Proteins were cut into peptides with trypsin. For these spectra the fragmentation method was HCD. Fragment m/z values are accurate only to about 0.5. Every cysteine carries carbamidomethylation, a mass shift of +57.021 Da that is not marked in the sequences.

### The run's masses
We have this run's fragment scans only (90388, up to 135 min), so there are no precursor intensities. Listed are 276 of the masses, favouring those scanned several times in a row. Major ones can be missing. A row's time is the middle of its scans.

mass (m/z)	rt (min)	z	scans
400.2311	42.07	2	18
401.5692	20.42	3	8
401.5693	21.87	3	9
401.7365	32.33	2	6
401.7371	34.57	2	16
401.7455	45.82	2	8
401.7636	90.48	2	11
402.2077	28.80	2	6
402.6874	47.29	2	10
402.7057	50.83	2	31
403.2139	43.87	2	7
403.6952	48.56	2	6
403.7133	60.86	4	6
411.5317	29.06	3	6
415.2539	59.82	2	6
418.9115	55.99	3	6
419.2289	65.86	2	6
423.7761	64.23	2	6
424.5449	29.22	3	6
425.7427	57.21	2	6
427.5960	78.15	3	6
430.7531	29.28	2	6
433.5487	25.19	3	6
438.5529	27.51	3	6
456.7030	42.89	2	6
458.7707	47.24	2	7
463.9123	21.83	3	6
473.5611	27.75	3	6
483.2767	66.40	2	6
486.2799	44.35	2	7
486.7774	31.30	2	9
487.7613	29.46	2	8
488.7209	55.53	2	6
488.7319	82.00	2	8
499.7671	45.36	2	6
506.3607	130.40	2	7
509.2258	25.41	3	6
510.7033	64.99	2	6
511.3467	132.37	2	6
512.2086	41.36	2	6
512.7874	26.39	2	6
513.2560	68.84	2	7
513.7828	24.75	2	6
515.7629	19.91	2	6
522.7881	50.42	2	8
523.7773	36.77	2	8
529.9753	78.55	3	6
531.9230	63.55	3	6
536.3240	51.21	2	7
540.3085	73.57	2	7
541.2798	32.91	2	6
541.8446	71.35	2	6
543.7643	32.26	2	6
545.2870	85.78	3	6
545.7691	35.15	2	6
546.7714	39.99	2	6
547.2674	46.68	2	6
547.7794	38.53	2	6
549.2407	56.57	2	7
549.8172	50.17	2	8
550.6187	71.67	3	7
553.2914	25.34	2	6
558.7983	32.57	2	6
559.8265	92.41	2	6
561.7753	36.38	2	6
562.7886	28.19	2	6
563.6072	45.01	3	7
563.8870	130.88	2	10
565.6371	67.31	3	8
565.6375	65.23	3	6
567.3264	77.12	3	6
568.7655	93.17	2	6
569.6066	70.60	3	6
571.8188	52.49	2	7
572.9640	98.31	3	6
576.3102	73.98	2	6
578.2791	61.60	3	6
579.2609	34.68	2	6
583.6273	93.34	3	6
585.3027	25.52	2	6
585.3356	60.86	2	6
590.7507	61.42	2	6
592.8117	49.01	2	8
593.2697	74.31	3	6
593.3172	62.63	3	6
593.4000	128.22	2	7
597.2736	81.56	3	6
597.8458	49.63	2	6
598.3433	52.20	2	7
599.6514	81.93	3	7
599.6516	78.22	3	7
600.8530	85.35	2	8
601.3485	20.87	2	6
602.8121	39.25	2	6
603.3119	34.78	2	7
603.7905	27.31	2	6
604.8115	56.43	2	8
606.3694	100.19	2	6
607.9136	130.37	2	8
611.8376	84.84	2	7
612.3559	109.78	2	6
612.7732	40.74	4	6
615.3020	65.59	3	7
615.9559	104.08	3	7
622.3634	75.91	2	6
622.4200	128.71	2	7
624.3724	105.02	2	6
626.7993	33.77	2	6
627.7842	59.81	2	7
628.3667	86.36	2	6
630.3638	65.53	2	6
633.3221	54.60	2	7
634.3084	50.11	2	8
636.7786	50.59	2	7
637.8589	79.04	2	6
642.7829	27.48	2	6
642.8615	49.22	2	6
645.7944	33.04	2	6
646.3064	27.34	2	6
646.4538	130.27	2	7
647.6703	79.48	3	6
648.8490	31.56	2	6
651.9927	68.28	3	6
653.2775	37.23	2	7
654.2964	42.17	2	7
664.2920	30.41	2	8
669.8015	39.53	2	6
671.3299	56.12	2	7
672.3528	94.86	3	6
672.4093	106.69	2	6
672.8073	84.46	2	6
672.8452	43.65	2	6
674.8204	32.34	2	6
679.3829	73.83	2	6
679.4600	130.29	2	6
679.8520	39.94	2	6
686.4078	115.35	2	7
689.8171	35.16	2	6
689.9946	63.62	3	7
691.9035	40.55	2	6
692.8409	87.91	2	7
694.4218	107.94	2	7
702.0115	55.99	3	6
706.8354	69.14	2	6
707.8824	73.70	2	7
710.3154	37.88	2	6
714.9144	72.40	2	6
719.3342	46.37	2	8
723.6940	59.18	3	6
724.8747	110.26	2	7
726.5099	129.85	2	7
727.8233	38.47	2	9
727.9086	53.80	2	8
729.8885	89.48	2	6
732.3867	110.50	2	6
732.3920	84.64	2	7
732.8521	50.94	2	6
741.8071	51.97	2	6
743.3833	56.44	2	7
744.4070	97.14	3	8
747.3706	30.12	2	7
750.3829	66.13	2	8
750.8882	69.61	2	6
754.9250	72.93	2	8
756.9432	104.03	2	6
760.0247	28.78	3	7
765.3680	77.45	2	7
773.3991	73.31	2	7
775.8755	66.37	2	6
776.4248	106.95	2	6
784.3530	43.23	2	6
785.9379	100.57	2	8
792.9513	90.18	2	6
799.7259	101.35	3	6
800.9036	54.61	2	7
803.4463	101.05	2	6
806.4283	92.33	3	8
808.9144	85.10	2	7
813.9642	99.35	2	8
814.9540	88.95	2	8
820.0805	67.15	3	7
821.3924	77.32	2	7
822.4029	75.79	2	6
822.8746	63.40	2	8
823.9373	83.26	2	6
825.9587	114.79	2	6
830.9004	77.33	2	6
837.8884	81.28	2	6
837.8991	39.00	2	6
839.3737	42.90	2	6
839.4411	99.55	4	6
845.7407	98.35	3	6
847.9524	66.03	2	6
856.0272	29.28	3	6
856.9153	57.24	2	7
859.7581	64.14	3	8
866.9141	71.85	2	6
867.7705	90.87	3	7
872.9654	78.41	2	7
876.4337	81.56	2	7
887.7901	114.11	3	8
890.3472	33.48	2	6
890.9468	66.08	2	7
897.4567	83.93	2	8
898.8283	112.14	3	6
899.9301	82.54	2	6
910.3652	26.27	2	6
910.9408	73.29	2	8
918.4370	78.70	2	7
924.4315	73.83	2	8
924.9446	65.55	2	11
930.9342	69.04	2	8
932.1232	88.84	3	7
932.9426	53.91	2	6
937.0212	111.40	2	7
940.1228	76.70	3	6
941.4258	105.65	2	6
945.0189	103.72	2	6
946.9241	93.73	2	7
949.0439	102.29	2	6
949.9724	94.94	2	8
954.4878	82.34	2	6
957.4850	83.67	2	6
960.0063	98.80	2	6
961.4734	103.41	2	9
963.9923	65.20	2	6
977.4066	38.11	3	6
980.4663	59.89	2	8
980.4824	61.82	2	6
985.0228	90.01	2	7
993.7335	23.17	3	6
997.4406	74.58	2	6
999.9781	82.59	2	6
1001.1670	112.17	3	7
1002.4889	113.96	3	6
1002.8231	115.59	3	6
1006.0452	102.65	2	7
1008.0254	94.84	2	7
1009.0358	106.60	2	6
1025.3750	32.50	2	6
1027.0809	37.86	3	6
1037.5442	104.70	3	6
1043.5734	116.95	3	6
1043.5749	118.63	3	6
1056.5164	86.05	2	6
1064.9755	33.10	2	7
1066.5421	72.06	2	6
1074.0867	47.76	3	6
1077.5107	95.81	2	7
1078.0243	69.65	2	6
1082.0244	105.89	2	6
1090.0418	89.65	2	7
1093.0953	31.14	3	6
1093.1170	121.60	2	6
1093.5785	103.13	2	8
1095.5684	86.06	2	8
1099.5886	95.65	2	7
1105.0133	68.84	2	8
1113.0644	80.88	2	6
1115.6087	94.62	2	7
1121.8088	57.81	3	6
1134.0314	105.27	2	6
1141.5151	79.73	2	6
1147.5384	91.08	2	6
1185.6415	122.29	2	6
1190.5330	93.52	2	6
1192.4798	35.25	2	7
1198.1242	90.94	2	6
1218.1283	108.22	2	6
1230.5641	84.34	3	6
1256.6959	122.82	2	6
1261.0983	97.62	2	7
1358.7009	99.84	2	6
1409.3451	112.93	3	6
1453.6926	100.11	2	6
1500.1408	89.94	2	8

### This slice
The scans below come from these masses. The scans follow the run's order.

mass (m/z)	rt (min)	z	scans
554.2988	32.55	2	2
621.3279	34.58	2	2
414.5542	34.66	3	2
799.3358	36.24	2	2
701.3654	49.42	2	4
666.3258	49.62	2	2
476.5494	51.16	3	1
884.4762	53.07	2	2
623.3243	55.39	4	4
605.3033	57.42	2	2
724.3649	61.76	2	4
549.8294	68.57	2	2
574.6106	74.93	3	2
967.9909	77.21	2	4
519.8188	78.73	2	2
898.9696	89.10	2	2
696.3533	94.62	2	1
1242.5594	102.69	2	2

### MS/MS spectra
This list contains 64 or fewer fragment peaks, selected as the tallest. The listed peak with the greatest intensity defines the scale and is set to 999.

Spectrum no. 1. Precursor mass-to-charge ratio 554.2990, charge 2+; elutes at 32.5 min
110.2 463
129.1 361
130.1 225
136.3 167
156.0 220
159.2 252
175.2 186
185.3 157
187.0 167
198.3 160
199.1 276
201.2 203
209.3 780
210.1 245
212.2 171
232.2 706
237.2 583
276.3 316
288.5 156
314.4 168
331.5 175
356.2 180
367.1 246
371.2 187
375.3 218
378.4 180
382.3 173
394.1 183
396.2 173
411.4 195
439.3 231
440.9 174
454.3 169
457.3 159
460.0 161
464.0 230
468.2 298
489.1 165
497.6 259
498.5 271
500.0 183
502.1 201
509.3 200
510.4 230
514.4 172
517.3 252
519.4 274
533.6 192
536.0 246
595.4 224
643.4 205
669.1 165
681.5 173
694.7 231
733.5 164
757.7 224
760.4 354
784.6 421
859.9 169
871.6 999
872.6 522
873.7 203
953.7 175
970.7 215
Annotation: y1 +R at 175.2 | y2 +G at 232.2 | y7 at 784.6 | y8 +S at 871.6 | y9 +V at 970.7 | b2 +HV at 237.2 | a2 at 209.3 | y8 isotope at 872.6
Likeliest peptide: HVSPVQLDGR (secure, 99%)

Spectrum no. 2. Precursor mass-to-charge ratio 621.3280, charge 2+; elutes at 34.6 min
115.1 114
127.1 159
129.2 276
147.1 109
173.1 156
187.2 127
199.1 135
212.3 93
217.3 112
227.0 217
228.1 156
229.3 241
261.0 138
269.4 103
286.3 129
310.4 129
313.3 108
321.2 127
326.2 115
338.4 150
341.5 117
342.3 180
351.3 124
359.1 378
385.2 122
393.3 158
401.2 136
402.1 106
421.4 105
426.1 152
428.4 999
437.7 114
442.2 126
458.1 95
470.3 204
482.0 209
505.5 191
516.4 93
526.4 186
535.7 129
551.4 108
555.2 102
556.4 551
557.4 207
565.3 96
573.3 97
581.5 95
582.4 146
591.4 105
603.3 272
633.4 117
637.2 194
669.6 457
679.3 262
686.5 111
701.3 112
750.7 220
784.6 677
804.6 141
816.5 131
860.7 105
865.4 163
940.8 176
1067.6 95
Annotation: y4 at 428.4 | y5 +K at 556.4 | y6 +L at 669.6 | y7 +D at 784.6 | b2 +GD at 173.1 | b4 +EG at 359.1 | b6 +VD at 573.3 | b7 +L at 686.5 | b11 at 1067.6 | y3-H2O at 313.3 | b6-H2O at 555.2 | y5 isotope at 557.4
Likeliest peptide: GDEGVDLKPGVR (secure, 99%)

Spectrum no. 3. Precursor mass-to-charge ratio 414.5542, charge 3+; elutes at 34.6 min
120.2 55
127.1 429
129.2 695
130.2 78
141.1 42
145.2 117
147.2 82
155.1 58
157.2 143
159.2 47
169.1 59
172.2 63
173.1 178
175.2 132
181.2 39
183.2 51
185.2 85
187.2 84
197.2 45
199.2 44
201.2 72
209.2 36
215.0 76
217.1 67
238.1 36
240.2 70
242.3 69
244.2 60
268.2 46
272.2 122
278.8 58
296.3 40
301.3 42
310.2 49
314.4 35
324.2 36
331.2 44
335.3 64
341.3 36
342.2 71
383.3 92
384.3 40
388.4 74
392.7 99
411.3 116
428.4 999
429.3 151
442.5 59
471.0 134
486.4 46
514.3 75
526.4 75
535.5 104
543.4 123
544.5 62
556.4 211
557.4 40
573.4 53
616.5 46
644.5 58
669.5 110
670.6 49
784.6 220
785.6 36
The same neutral mass as scan 2, at another charge and at about the same time. Shared peaks include that scan's b2, y4, y5, y6 and y7.
Annotation: y1 +R at 175.2 | y4 +PGV at 428.4 | y5 +K at 556.4 | y6 +L at 669.5 | y7 +D at 784.6 | y7++ at 392.7 | y8++ +V at 442.5 | y9++ +G at 471.0 | y10++ +E at 535.5 | b2 +GD at 173.1 | y1-H2O at 157.2 | y4-NH3 at 411.3 | b2-H2O at 155.1 | a2 at 145.2 | y4 isotope at 429.3 | y5 isotope at 557.4 | y6 isotope at 670.6 | y7 isotope at 785.6
Likeliest peptide: GDEGVDLKPGVR (secure, 99%)

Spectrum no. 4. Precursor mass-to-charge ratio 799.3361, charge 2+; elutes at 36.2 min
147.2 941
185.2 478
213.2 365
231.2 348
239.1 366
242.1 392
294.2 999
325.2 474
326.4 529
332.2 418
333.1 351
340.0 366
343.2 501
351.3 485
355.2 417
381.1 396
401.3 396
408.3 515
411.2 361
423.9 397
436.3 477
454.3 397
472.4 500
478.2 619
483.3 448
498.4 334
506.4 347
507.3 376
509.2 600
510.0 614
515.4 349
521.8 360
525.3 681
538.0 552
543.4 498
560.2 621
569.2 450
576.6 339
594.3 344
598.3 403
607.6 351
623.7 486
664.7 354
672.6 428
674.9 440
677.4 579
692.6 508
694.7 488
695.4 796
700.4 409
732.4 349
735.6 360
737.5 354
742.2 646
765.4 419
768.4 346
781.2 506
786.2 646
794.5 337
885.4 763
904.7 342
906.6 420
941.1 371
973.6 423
Annotation: y1 +Q at 147.2 | y2 +M(ox) at 294.2 | y3 +G at 351.3 | y4 +G at 408.3 | y5 +T at 509.2 | y7 +AD at 695.4 | y8 +V at 794.5 | b4-H2O at 343.2 | b6-H2O at 543.4
Likeliest peptide: SATTEAGEGVADTGGM(ox)Q (probable, 90%)

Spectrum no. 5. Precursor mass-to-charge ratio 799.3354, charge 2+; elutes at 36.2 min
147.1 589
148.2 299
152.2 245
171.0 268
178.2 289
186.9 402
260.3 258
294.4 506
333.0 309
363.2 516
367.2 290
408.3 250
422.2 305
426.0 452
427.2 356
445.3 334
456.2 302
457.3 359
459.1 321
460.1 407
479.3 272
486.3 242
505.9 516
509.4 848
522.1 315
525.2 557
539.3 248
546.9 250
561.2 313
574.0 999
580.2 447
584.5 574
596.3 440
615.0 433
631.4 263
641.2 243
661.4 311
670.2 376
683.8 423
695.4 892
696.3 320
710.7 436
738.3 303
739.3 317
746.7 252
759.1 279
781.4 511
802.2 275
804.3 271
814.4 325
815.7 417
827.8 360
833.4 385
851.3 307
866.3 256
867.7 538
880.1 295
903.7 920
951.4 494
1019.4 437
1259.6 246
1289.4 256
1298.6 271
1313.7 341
The same precursor as scan 4 and at about the same time. Shared peaks include that scan's y1, y2, y4, y5 and y7.
Annotation: y1 +Q at 147.1 | y2 +M(ox) at 294.4 | y4 +GG at 408.3 | y5 +T at 509.4 | y7 +AD at 695.4 | y9 +GV at 851.3 | b3 +SAT at 260.3 | b9 at 804.3 | b10 +V at 903.7 | y7 isotope at 696.3
Likeliest peptide: SATTEAGEGVADTGGM(ox)Q (secure, 99%)

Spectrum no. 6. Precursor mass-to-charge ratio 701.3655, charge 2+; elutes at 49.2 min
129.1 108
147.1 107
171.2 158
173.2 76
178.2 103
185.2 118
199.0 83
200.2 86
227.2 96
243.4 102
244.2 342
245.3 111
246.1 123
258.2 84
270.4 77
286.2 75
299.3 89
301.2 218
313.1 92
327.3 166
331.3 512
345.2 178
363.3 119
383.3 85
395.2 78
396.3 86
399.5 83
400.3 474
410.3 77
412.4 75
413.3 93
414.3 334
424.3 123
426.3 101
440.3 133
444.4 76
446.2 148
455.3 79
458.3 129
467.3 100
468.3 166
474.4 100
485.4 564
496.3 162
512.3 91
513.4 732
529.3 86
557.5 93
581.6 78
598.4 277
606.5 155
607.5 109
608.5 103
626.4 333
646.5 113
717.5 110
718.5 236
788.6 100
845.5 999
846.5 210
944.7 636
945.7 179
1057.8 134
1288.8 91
Annotation: y1 +K at 147.1 | y3 +PS at 331.3 | y4 +D at 446.2 | y6 +AE at 646.5 | y7 +A at 717.5 | y8 +A at 788.6 | y9 +G at 845.5 | y10 +V at 944.7 | y11 +L at 1057.8 | y14 +GSS at 1288.8 | b2 +IG at 171.2 | b3 +S at 258.2 | b4 +S at 345.2 | b5 +L at 458.3 | b6 +V at 557.5 | y1-H2O at 129.1 | b4-H2O at 327.3 | b5-H2O at 440.3 | a6 or y11++ at 529.3 | y9 isotope at 846.5 | y10 isotope at 945.7
Likeliest peptide: IGSSLVGAAAEDPSK (secure, 99%)

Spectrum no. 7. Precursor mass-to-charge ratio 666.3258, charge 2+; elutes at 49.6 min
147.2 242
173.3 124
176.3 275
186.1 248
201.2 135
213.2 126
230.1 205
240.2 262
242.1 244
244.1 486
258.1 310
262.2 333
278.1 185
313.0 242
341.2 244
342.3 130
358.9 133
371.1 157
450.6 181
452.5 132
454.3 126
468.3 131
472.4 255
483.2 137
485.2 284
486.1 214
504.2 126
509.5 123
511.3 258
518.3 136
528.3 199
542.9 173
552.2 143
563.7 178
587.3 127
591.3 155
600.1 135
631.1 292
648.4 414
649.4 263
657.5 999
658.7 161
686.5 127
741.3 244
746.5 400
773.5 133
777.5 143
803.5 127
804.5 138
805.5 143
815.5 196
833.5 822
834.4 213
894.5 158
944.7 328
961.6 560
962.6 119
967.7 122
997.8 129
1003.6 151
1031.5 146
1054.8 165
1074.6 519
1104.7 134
Annotation: y4 at 518.3 | y6 +DL at 746.5 | y7 +S at 833.5 | y8 +Q at 961.6 | y9 +L at 1074.6 | b2 +QE at 258.1 | y7-H2O at 815.5 | b2-H2O at 240.2 | a2 at 230.1 | parent-H2O++ at 657.5 | y7 isotope at 834.4 | y8 isotope at 962.6
Likeliest peptide: QELQSDLEVDR (secure, 98%)

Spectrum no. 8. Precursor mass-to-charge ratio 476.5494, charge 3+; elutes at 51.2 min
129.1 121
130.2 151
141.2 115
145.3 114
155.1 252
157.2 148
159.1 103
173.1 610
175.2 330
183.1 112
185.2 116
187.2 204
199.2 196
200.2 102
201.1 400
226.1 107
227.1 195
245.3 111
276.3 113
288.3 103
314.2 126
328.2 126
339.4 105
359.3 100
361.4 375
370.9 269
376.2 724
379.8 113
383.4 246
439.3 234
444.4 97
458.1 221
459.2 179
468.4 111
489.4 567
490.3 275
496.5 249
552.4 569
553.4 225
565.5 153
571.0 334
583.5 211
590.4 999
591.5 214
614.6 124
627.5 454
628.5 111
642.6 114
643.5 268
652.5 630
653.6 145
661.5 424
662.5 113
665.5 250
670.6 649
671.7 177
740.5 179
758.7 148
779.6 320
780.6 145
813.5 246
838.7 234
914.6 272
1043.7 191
Annotation: y1 +R at 175.2 | y2 +W at 361.4 | y5 +WHE at 813.5 | y6 +T at 914.6 | y6++ at 458.1 | y7 +E at 1043.7 | y8++ +P at 571.0 | y9++ +S at 614.6 | b2 +AE at 201.1 | b3 +S at 288.3 | y1-H2O at 157.2 | b2-H2O at 183.1 | a2 at 173.1 | y4 or b10++ at 627.5 | imm(W) at 159.1
Likeliest peptide: AESPETWHEWR (secure, 99%)

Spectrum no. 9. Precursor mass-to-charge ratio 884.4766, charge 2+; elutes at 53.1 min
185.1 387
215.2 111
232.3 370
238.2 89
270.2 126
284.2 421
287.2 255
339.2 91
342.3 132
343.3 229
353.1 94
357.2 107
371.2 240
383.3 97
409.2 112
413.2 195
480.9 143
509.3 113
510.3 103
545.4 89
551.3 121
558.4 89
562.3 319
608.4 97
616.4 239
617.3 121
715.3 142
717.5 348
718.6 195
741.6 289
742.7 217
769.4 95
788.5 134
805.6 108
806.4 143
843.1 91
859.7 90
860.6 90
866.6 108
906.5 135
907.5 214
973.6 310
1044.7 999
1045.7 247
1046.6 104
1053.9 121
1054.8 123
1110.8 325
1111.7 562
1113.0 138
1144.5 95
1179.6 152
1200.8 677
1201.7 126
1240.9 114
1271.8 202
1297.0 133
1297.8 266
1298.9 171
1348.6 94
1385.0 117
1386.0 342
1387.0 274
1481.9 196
Annotation: y6 at 616.4 | y7 +T at 717.5 | y8 +A at 788.5 | y9 +A at 859.7 | y10 +N at 973.6 | y11 +A at 1044.7 | y13 +GV at 1200.8 | y14 +A at 1271.8 | y15 +N at 1386.0 | b2 +AL at 185.1 | b3 +V at 284.2 | b4 +V at 383.3 | y6 isotope at 617.3 | y7 isotope at 718.6 | y11 isotope at 1045.7 | y13 isotope at 1201.7 | y15 isotope at 1387.0
Likeliest peptide: ALVVNAGVANAATGQQGAR (secure, 99%)

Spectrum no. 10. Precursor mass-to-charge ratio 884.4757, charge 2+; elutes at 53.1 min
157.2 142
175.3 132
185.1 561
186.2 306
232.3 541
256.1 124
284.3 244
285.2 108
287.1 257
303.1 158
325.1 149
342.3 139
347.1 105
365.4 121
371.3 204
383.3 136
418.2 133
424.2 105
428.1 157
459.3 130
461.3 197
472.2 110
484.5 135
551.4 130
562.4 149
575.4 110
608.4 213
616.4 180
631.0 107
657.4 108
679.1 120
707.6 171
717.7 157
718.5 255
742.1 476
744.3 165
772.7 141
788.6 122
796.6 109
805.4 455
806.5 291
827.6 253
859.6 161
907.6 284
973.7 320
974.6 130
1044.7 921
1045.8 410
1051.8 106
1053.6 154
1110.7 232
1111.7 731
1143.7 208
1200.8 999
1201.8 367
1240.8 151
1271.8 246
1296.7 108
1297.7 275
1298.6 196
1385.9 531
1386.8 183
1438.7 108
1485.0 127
The same precursor as scan 9 and at about the same time. Shared peaks include scan 9's y7, y8, y9, y10, y11, y13, y14 and y15.
Annotation: y1 +R at 175.3 | y6 at 616.4 | y7 +T at 717.7 | y8 +A at 788.6 | y9 +A at 859.6 | y10 +N at 973.7 | y11 +A at 1044.7 | y12 +V at 1143.7 | y13 +G at 1200.8 | y14 +A at 1271.8 | y15 +N at 1385.9 | y16 +V at 1485.0 | b2 +AL at 185.1 | b3 +V at 284.3 | b4 +V at 383.3 | b12 at 1051.8 | b4-H2O at 365.4 | b6-NH3 at 551.4 | b8-NH3 at 707.6 | y1-H2O or a2 at 157.2 | y10 isotope at 974.6 | y11 isotope at 1045.8 | y13 isotope at 1201.8 | y15 isotope at 1386.8
Likeliest peptide: ALVVNAGVANAATGQQGAR (secure, 99%)

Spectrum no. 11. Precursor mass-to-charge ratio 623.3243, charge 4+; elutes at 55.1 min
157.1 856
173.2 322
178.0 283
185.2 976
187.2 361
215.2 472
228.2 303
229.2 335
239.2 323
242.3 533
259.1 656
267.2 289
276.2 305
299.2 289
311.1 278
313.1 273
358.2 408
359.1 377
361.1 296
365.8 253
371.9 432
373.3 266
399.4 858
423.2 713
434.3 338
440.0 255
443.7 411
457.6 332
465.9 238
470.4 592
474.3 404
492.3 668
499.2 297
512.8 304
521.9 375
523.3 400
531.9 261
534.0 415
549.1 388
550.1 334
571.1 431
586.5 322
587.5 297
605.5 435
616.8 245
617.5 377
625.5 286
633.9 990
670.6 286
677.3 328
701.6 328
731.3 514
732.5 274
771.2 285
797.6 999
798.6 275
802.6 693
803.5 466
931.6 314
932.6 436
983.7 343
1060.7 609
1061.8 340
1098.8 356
Annotation: y5 at 586.5 | y9 at 983.7 | y10 +N(deam) at 1098.8 | y12++ +PA at 633.9 | y12+++ at 423.2 | y13++ +S at 677.3 | b2 +IQ at 242.3 | b9++ at 512.8 | b7++ or y7++ at 399.4 | y7 or b7 at 797.6
Likeliest peptide: IQM(ox)LASHNLLSPAN(deam)GEPNVKPSR (probable, 85%); alternatively something unlisted (outside chance, 15%)

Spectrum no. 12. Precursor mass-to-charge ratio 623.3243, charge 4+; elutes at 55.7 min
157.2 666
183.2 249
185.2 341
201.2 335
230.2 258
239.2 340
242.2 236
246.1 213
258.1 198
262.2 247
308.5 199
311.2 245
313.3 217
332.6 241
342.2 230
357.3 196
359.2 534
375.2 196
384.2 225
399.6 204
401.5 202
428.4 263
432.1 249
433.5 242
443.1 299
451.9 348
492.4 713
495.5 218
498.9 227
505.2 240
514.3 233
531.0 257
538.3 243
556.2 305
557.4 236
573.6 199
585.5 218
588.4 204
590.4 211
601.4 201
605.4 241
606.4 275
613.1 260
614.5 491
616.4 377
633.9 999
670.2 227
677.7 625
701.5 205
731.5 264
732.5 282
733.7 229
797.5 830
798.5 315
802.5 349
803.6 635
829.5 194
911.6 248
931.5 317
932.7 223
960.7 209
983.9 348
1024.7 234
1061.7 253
Same precursor as scan 11. Recurring here: scan 11's b2, y12++ and y13++.
Annotation: y2 +SR at 262.2 | y3 +P at 359.2 | y9++ at 492.4 | y11++ +AN(deam) at 585.5 | y12++ +P at 633.9 | y13++ +S at 677.7 | b2 +IQ at 242.2 | b5 +M(ox)LA at 573.6 | b8 +SHN at 911.6 | b9 +L at 1024.7 | b11++ +LS at 613.1 | y1-H2O at 157.2 | b7++ or y7++ at 399.6 | y7 or b7 at 797.5
Likeliest peptide: IQM(ox)LASHNLLSPAN(deam)GEPNVKPSR (probable, 90%)

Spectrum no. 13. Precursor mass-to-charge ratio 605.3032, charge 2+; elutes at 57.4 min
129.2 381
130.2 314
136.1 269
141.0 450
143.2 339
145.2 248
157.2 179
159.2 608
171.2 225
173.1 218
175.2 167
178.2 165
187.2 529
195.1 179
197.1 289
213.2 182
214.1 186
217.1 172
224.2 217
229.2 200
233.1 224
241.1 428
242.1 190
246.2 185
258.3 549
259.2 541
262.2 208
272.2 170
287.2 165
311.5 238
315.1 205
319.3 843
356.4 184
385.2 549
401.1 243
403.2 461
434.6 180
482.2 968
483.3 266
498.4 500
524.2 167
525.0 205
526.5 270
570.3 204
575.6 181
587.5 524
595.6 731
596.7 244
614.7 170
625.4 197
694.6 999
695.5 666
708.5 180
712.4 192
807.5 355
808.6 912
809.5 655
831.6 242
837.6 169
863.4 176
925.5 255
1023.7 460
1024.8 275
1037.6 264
Annotation: y2 +DK at 262.2 | y3 +G at 319.3 | y4 +Y at 482.2 | y5 +L at 595.6 | y6 +V at 694.6 | y7 +I at 807.5 | y9 +DT at 1023.7 | b2 +AD at 187.2 | b4 +DT at 403.2 | y1-H2O at 129.2 | b4-H2O at 385.2 | b5-H2O at 498.4 | a2 at 159.2 | imm(Y) at 136.1 | y4 isotope at 483.3 | y9 isotope at 1024.8
Likeliest peptide: ADDTIVLYGDK (secure, 99%)

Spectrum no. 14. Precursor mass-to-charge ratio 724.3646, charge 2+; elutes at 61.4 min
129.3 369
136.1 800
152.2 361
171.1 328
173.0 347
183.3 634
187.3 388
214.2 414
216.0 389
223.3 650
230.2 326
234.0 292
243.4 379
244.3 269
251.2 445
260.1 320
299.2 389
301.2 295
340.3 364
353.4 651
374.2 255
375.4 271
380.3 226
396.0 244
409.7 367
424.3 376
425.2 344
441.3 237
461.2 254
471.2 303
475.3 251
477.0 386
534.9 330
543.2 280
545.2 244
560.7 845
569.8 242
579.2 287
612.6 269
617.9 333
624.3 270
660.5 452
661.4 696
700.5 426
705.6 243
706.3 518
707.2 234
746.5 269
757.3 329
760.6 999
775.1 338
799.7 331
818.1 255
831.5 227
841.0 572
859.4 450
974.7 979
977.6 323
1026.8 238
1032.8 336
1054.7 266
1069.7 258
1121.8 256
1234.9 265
Annotation: y3 +QAR at 374.2 | y5 +AD at 560.7 | y6 +T at 661.4 | y7 +V at 760.6 | y8 +V at 859.4 | y9 +D at 974.7 | y10 +M(ox) at 1121.8 | y11 +I at 1234.9 | y11++ at 617.9 | b3 +GGV at 214.2
Likeliest peptide: GGVIM(ox)DVVTADQAR (secure, 99%)

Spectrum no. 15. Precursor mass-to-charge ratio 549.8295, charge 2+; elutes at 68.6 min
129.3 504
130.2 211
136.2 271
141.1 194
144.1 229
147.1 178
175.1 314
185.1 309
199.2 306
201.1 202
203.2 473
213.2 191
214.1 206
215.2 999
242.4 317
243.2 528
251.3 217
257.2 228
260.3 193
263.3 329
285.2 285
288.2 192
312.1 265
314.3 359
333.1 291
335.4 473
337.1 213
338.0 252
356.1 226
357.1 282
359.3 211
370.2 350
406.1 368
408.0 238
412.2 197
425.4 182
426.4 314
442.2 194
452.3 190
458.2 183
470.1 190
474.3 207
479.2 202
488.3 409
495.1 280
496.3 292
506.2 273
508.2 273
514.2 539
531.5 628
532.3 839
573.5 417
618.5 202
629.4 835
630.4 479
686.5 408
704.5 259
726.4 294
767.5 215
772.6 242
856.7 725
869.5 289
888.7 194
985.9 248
Annotation: y1 +K at 147.1 | y2 +L at 260.3 | y6 at 629.4 | y8 +NI at 856.7 | b2 +LE at 243.2 | b3 +N at 357.1 | b4 +I at 470.1 | b7 +GAQ at 726.4 | y1-H2O at 129.3 | b4-H2O at 452.3 | a2 at 215.2 | a4 at 442.2
Likeliest peptide: LENIGAQLLK (secure, 99%)

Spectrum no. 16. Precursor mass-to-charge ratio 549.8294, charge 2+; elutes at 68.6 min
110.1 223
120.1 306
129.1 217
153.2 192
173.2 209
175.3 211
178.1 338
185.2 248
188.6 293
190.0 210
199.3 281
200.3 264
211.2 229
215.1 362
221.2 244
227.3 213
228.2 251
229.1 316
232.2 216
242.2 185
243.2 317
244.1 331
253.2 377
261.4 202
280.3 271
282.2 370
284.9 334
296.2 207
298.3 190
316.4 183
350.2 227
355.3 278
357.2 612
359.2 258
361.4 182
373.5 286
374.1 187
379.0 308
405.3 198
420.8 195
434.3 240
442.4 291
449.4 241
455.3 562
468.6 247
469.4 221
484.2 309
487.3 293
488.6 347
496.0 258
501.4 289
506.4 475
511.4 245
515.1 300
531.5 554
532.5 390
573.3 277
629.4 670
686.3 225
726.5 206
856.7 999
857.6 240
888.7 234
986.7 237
Same precursor as scan 15 and at about the same time. Recurring here: that scan's b2, b3, b7, y6 and y8.
Annotation: y3 +LLK at 373.5 | y4 +Q at 501.4 | y6 +GA at 629.4 | y8 +NI at 856.7 | b2 +LE at 243.2 | b3 +N at 357.2 | b7 at 726.5 | y1-H2O at 129.1 | y3-H2O at 355.3 | a2 at 215.1 | a4 at 442.4 | y8 isotope at 857.6
Likeliest peptide: LENIGAQLLK (secure, 98%)

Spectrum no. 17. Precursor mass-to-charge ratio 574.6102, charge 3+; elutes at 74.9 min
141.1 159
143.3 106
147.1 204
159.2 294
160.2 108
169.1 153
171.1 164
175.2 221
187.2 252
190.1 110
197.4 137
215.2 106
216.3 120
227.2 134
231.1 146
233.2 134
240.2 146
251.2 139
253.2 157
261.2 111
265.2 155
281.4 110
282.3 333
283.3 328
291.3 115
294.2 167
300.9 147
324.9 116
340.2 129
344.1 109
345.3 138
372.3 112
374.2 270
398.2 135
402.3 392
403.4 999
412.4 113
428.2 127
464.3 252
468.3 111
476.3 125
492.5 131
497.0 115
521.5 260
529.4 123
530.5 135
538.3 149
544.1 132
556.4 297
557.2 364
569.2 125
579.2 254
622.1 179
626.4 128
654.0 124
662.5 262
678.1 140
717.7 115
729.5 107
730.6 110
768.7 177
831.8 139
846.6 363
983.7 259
Annotation: y1 +K at 147.1 | y4 +GPY at 464.3 | y5 +D at 579.2 | y8 +GPI at 846.6 | y9 +H at 983.7 | y9++ at 492.5 | y13++ at 768.7 | b2 +GE at 187.2 | b5 +YEF at 626.4 | b2-H2O at 169.1 | a2 at 159.2
Likeliest peptide: GEYEFLHGPIDGPYK (secure, 99%)

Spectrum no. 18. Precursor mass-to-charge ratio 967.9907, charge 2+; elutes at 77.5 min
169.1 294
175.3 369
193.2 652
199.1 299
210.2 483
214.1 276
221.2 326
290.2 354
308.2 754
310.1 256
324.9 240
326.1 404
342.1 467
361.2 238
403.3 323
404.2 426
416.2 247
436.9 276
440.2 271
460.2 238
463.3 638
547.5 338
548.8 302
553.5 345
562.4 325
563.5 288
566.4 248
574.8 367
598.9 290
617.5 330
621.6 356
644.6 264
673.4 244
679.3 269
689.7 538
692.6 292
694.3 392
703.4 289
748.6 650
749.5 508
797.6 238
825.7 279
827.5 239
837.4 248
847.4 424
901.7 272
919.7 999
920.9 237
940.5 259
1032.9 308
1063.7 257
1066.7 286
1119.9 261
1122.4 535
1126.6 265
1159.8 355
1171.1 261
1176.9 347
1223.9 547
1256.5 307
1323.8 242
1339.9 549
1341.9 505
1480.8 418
Annotation: y4 at 460.2 | y6 +AI at 644.6 | y10 at 1122.4 | y11 +T at 1223.9 | y14 +GSL at 1480.8 | y15++ +I at 797.6 | b2 +VN at 214.1 | b3 +Q at 342.1 | y13-H2O++ at 703.4 | b7-H2O at 694.3
Likeliest peptide: VNQIGSLTESM(ox)DAIELAK (secure, 99%)

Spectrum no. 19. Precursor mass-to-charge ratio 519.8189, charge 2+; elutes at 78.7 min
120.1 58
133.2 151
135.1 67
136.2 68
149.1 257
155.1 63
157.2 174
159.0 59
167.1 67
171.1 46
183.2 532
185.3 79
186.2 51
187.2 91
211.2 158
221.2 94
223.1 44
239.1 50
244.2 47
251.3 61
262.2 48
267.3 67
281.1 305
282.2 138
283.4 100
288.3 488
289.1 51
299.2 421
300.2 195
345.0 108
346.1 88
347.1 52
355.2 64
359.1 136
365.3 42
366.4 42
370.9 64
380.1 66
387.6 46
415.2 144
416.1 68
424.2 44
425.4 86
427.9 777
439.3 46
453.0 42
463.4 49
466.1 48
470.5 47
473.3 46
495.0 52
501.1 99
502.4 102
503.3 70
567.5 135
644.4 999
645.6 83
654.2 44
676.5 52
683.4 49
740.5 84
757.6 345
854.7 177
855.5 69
Annotation: y2 +LR at 288.3 | y6 at 644.4 | y7 +L at 757.6 | y8 +P at 854.7 | y8++ at 427.9 | y9++ +A at 463.4 | b2 +LA at 185.3 | b3 +P at 282.2 | y7-NH3 at 740.5 | b2-H2O at 167.1 | a2 at 157.2 | y6 isotope at 645.6 | y8 isotope at 855.5
Likeliest peptide: LAPLGALDLR (secure, 99%)

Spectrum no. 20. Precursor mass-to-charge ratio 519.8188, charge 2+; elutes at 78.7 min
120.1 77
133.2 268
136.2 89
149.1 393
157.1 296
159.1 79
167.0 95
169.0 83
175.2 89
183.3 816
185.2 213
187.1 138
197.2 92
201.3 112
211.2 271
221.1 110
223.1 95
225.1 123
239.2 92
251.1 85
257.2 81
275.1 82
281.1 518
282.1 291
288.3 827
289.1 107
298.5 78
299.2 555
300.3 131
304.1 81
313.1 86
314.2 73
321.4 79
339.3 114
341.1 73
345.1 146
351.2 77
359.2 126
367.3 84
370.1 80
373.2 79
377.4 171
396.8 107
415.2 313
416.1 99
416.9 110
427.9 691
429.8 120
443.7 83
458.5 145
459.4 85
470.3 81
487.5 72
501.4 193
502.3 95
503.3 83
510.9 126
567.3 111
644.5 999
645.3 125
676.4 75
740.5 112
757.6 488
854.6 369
Same precursor as scan 19 and at about the same time. Recurring here: scan 19's b2, y2, y6, y7, y8 and y8++.
Annotation: y1 +R at 175.2 | y2 +L at 288.3 | y6 at 644.5 | y7 +L at 757.6 | y8 +P at 854.6 | y8++ at 427.9 | b2 +LA at 185.2 | y7-NH3 at 740.5 | b4-H2O at 377.4 | a4 at 367.3 | y1-H2O or a2 at 157.1 | parent-H2O++ at 510.9
Likeliest peptide: LAPLGALDLR (secure, 99%)

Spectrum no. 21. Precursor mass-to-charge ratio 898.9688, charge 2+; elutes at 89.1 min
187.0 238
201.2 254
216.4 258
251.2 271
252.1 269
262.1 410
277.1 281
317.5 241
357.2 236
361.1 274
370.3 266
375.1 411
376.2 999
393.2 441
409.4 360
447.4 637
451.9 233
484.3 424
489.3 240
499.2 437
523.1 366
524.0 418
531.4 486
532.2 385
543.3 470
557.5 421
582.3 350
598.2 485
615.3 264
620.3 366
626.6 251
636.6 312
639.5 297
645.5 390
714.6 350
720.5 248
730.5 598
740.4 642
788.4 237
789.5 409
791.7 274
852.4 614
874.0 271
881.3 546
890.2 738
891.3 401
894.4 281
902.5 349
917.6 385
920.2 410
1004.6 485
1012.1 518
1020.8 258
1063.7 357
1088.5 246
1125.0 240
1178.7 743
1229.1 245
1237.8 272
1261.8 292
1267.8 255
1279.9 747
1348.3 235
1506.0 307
Annotation: no assignments
Likeliest peptide: unknown

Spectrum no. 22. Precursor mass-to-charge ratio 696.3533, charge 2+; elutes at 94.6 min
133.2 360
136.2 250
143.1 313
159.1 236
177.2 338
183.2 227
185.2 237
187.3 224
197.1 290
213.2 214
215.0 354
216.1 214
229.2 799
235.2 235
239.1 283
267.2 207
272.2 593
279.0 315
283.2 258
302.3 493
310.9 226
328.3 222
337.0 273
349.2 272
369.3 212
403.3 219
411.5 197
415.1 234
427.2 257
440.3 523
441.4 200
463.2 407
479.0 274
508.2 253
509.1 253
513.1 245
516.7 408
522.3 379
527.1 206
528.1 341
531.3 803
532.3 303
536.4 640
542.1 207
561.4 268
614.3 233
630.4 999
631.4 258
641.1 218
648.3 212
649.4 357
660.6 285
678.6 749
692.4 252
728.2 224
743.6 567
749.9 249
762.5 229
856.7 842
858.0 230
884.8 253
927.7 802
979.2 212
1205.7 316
Annotation: y2 +PR at 272.2 | y3 +M at 403.3 | y5 +GA at 531.3 | y6 +V at 630.4 | y7 +L at 743.6 | y8 +L at 856.7 | y9 +A at 927.7 | y11 +DY at 1205.7 | b2 +DA at 187.3 | b3 +D at 302.3 | b5 +YA at 536.4 | b6 +L at 649.4 | b7 +L at 762.5 | a2 at 159.1 | a5 at 508.2 | imm(Y) at 136.2 | y5 isotope at 532.3
Likeliest peptide: DADYALLVGAMPR (secure, 99%)

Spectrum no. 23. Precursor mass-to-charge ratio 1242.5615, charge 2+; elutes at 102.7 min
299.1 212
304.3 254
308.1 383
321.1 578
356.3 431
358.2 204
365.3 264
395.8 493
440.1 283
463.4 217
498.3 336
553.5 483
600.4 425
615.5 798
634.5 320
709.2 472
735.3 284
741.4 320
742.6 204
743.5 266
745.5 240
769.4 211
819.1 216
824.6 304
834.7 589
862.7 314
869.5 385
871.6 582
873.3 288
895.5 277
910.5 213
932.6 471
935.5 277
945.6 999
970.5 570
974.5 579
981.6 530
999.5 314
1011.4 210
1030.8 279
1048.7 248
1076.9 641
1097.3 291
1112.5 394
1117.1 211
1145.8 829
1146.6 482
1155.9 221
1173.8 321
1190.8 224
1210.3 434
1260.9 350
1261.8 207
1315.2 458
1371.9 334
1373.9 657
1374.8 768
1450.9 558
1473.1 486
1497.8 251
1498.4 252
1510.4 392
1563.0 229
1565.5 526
Annotation: no assignments
Likeliest peptide: none found

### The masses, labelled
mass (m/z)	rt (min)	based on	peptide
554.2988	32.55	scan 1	HVSPVQLDGR
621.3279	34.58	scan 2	GDEGVDLKPGVR
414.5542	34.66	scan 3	GDEGVDLKPGVR
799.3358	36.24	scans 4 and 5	SATTEAGEGVADTGGM(ox)Q
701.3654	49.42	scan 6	IGSSLVGAAAEDPSK
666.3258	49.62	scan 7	QELQSDLEVDR
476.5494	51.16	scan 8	AESPETWHEWR
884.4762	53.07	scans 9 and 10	ALVVNAGVANAATGQQGAR
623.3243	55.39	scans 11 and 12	IQM(ox)LASHNLLSPAN(deam)GEPNVKPSR
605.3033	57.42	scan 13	ADDTIVLYGDK
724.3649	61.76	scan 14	GGVIM(ox)DVVTADQAR
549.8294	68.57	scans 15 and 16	LENIGAQLLK
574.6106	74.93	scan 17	GEYEFLHGPIDGPYK
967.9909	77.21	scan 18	VNQIGSLTESM(ox)DAIELAK
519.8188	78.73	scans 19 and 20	LAPLGALDLR
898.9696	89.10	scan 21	unknown
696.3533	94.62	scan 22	DADYALLVGAMPR
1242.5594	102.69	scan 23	unknown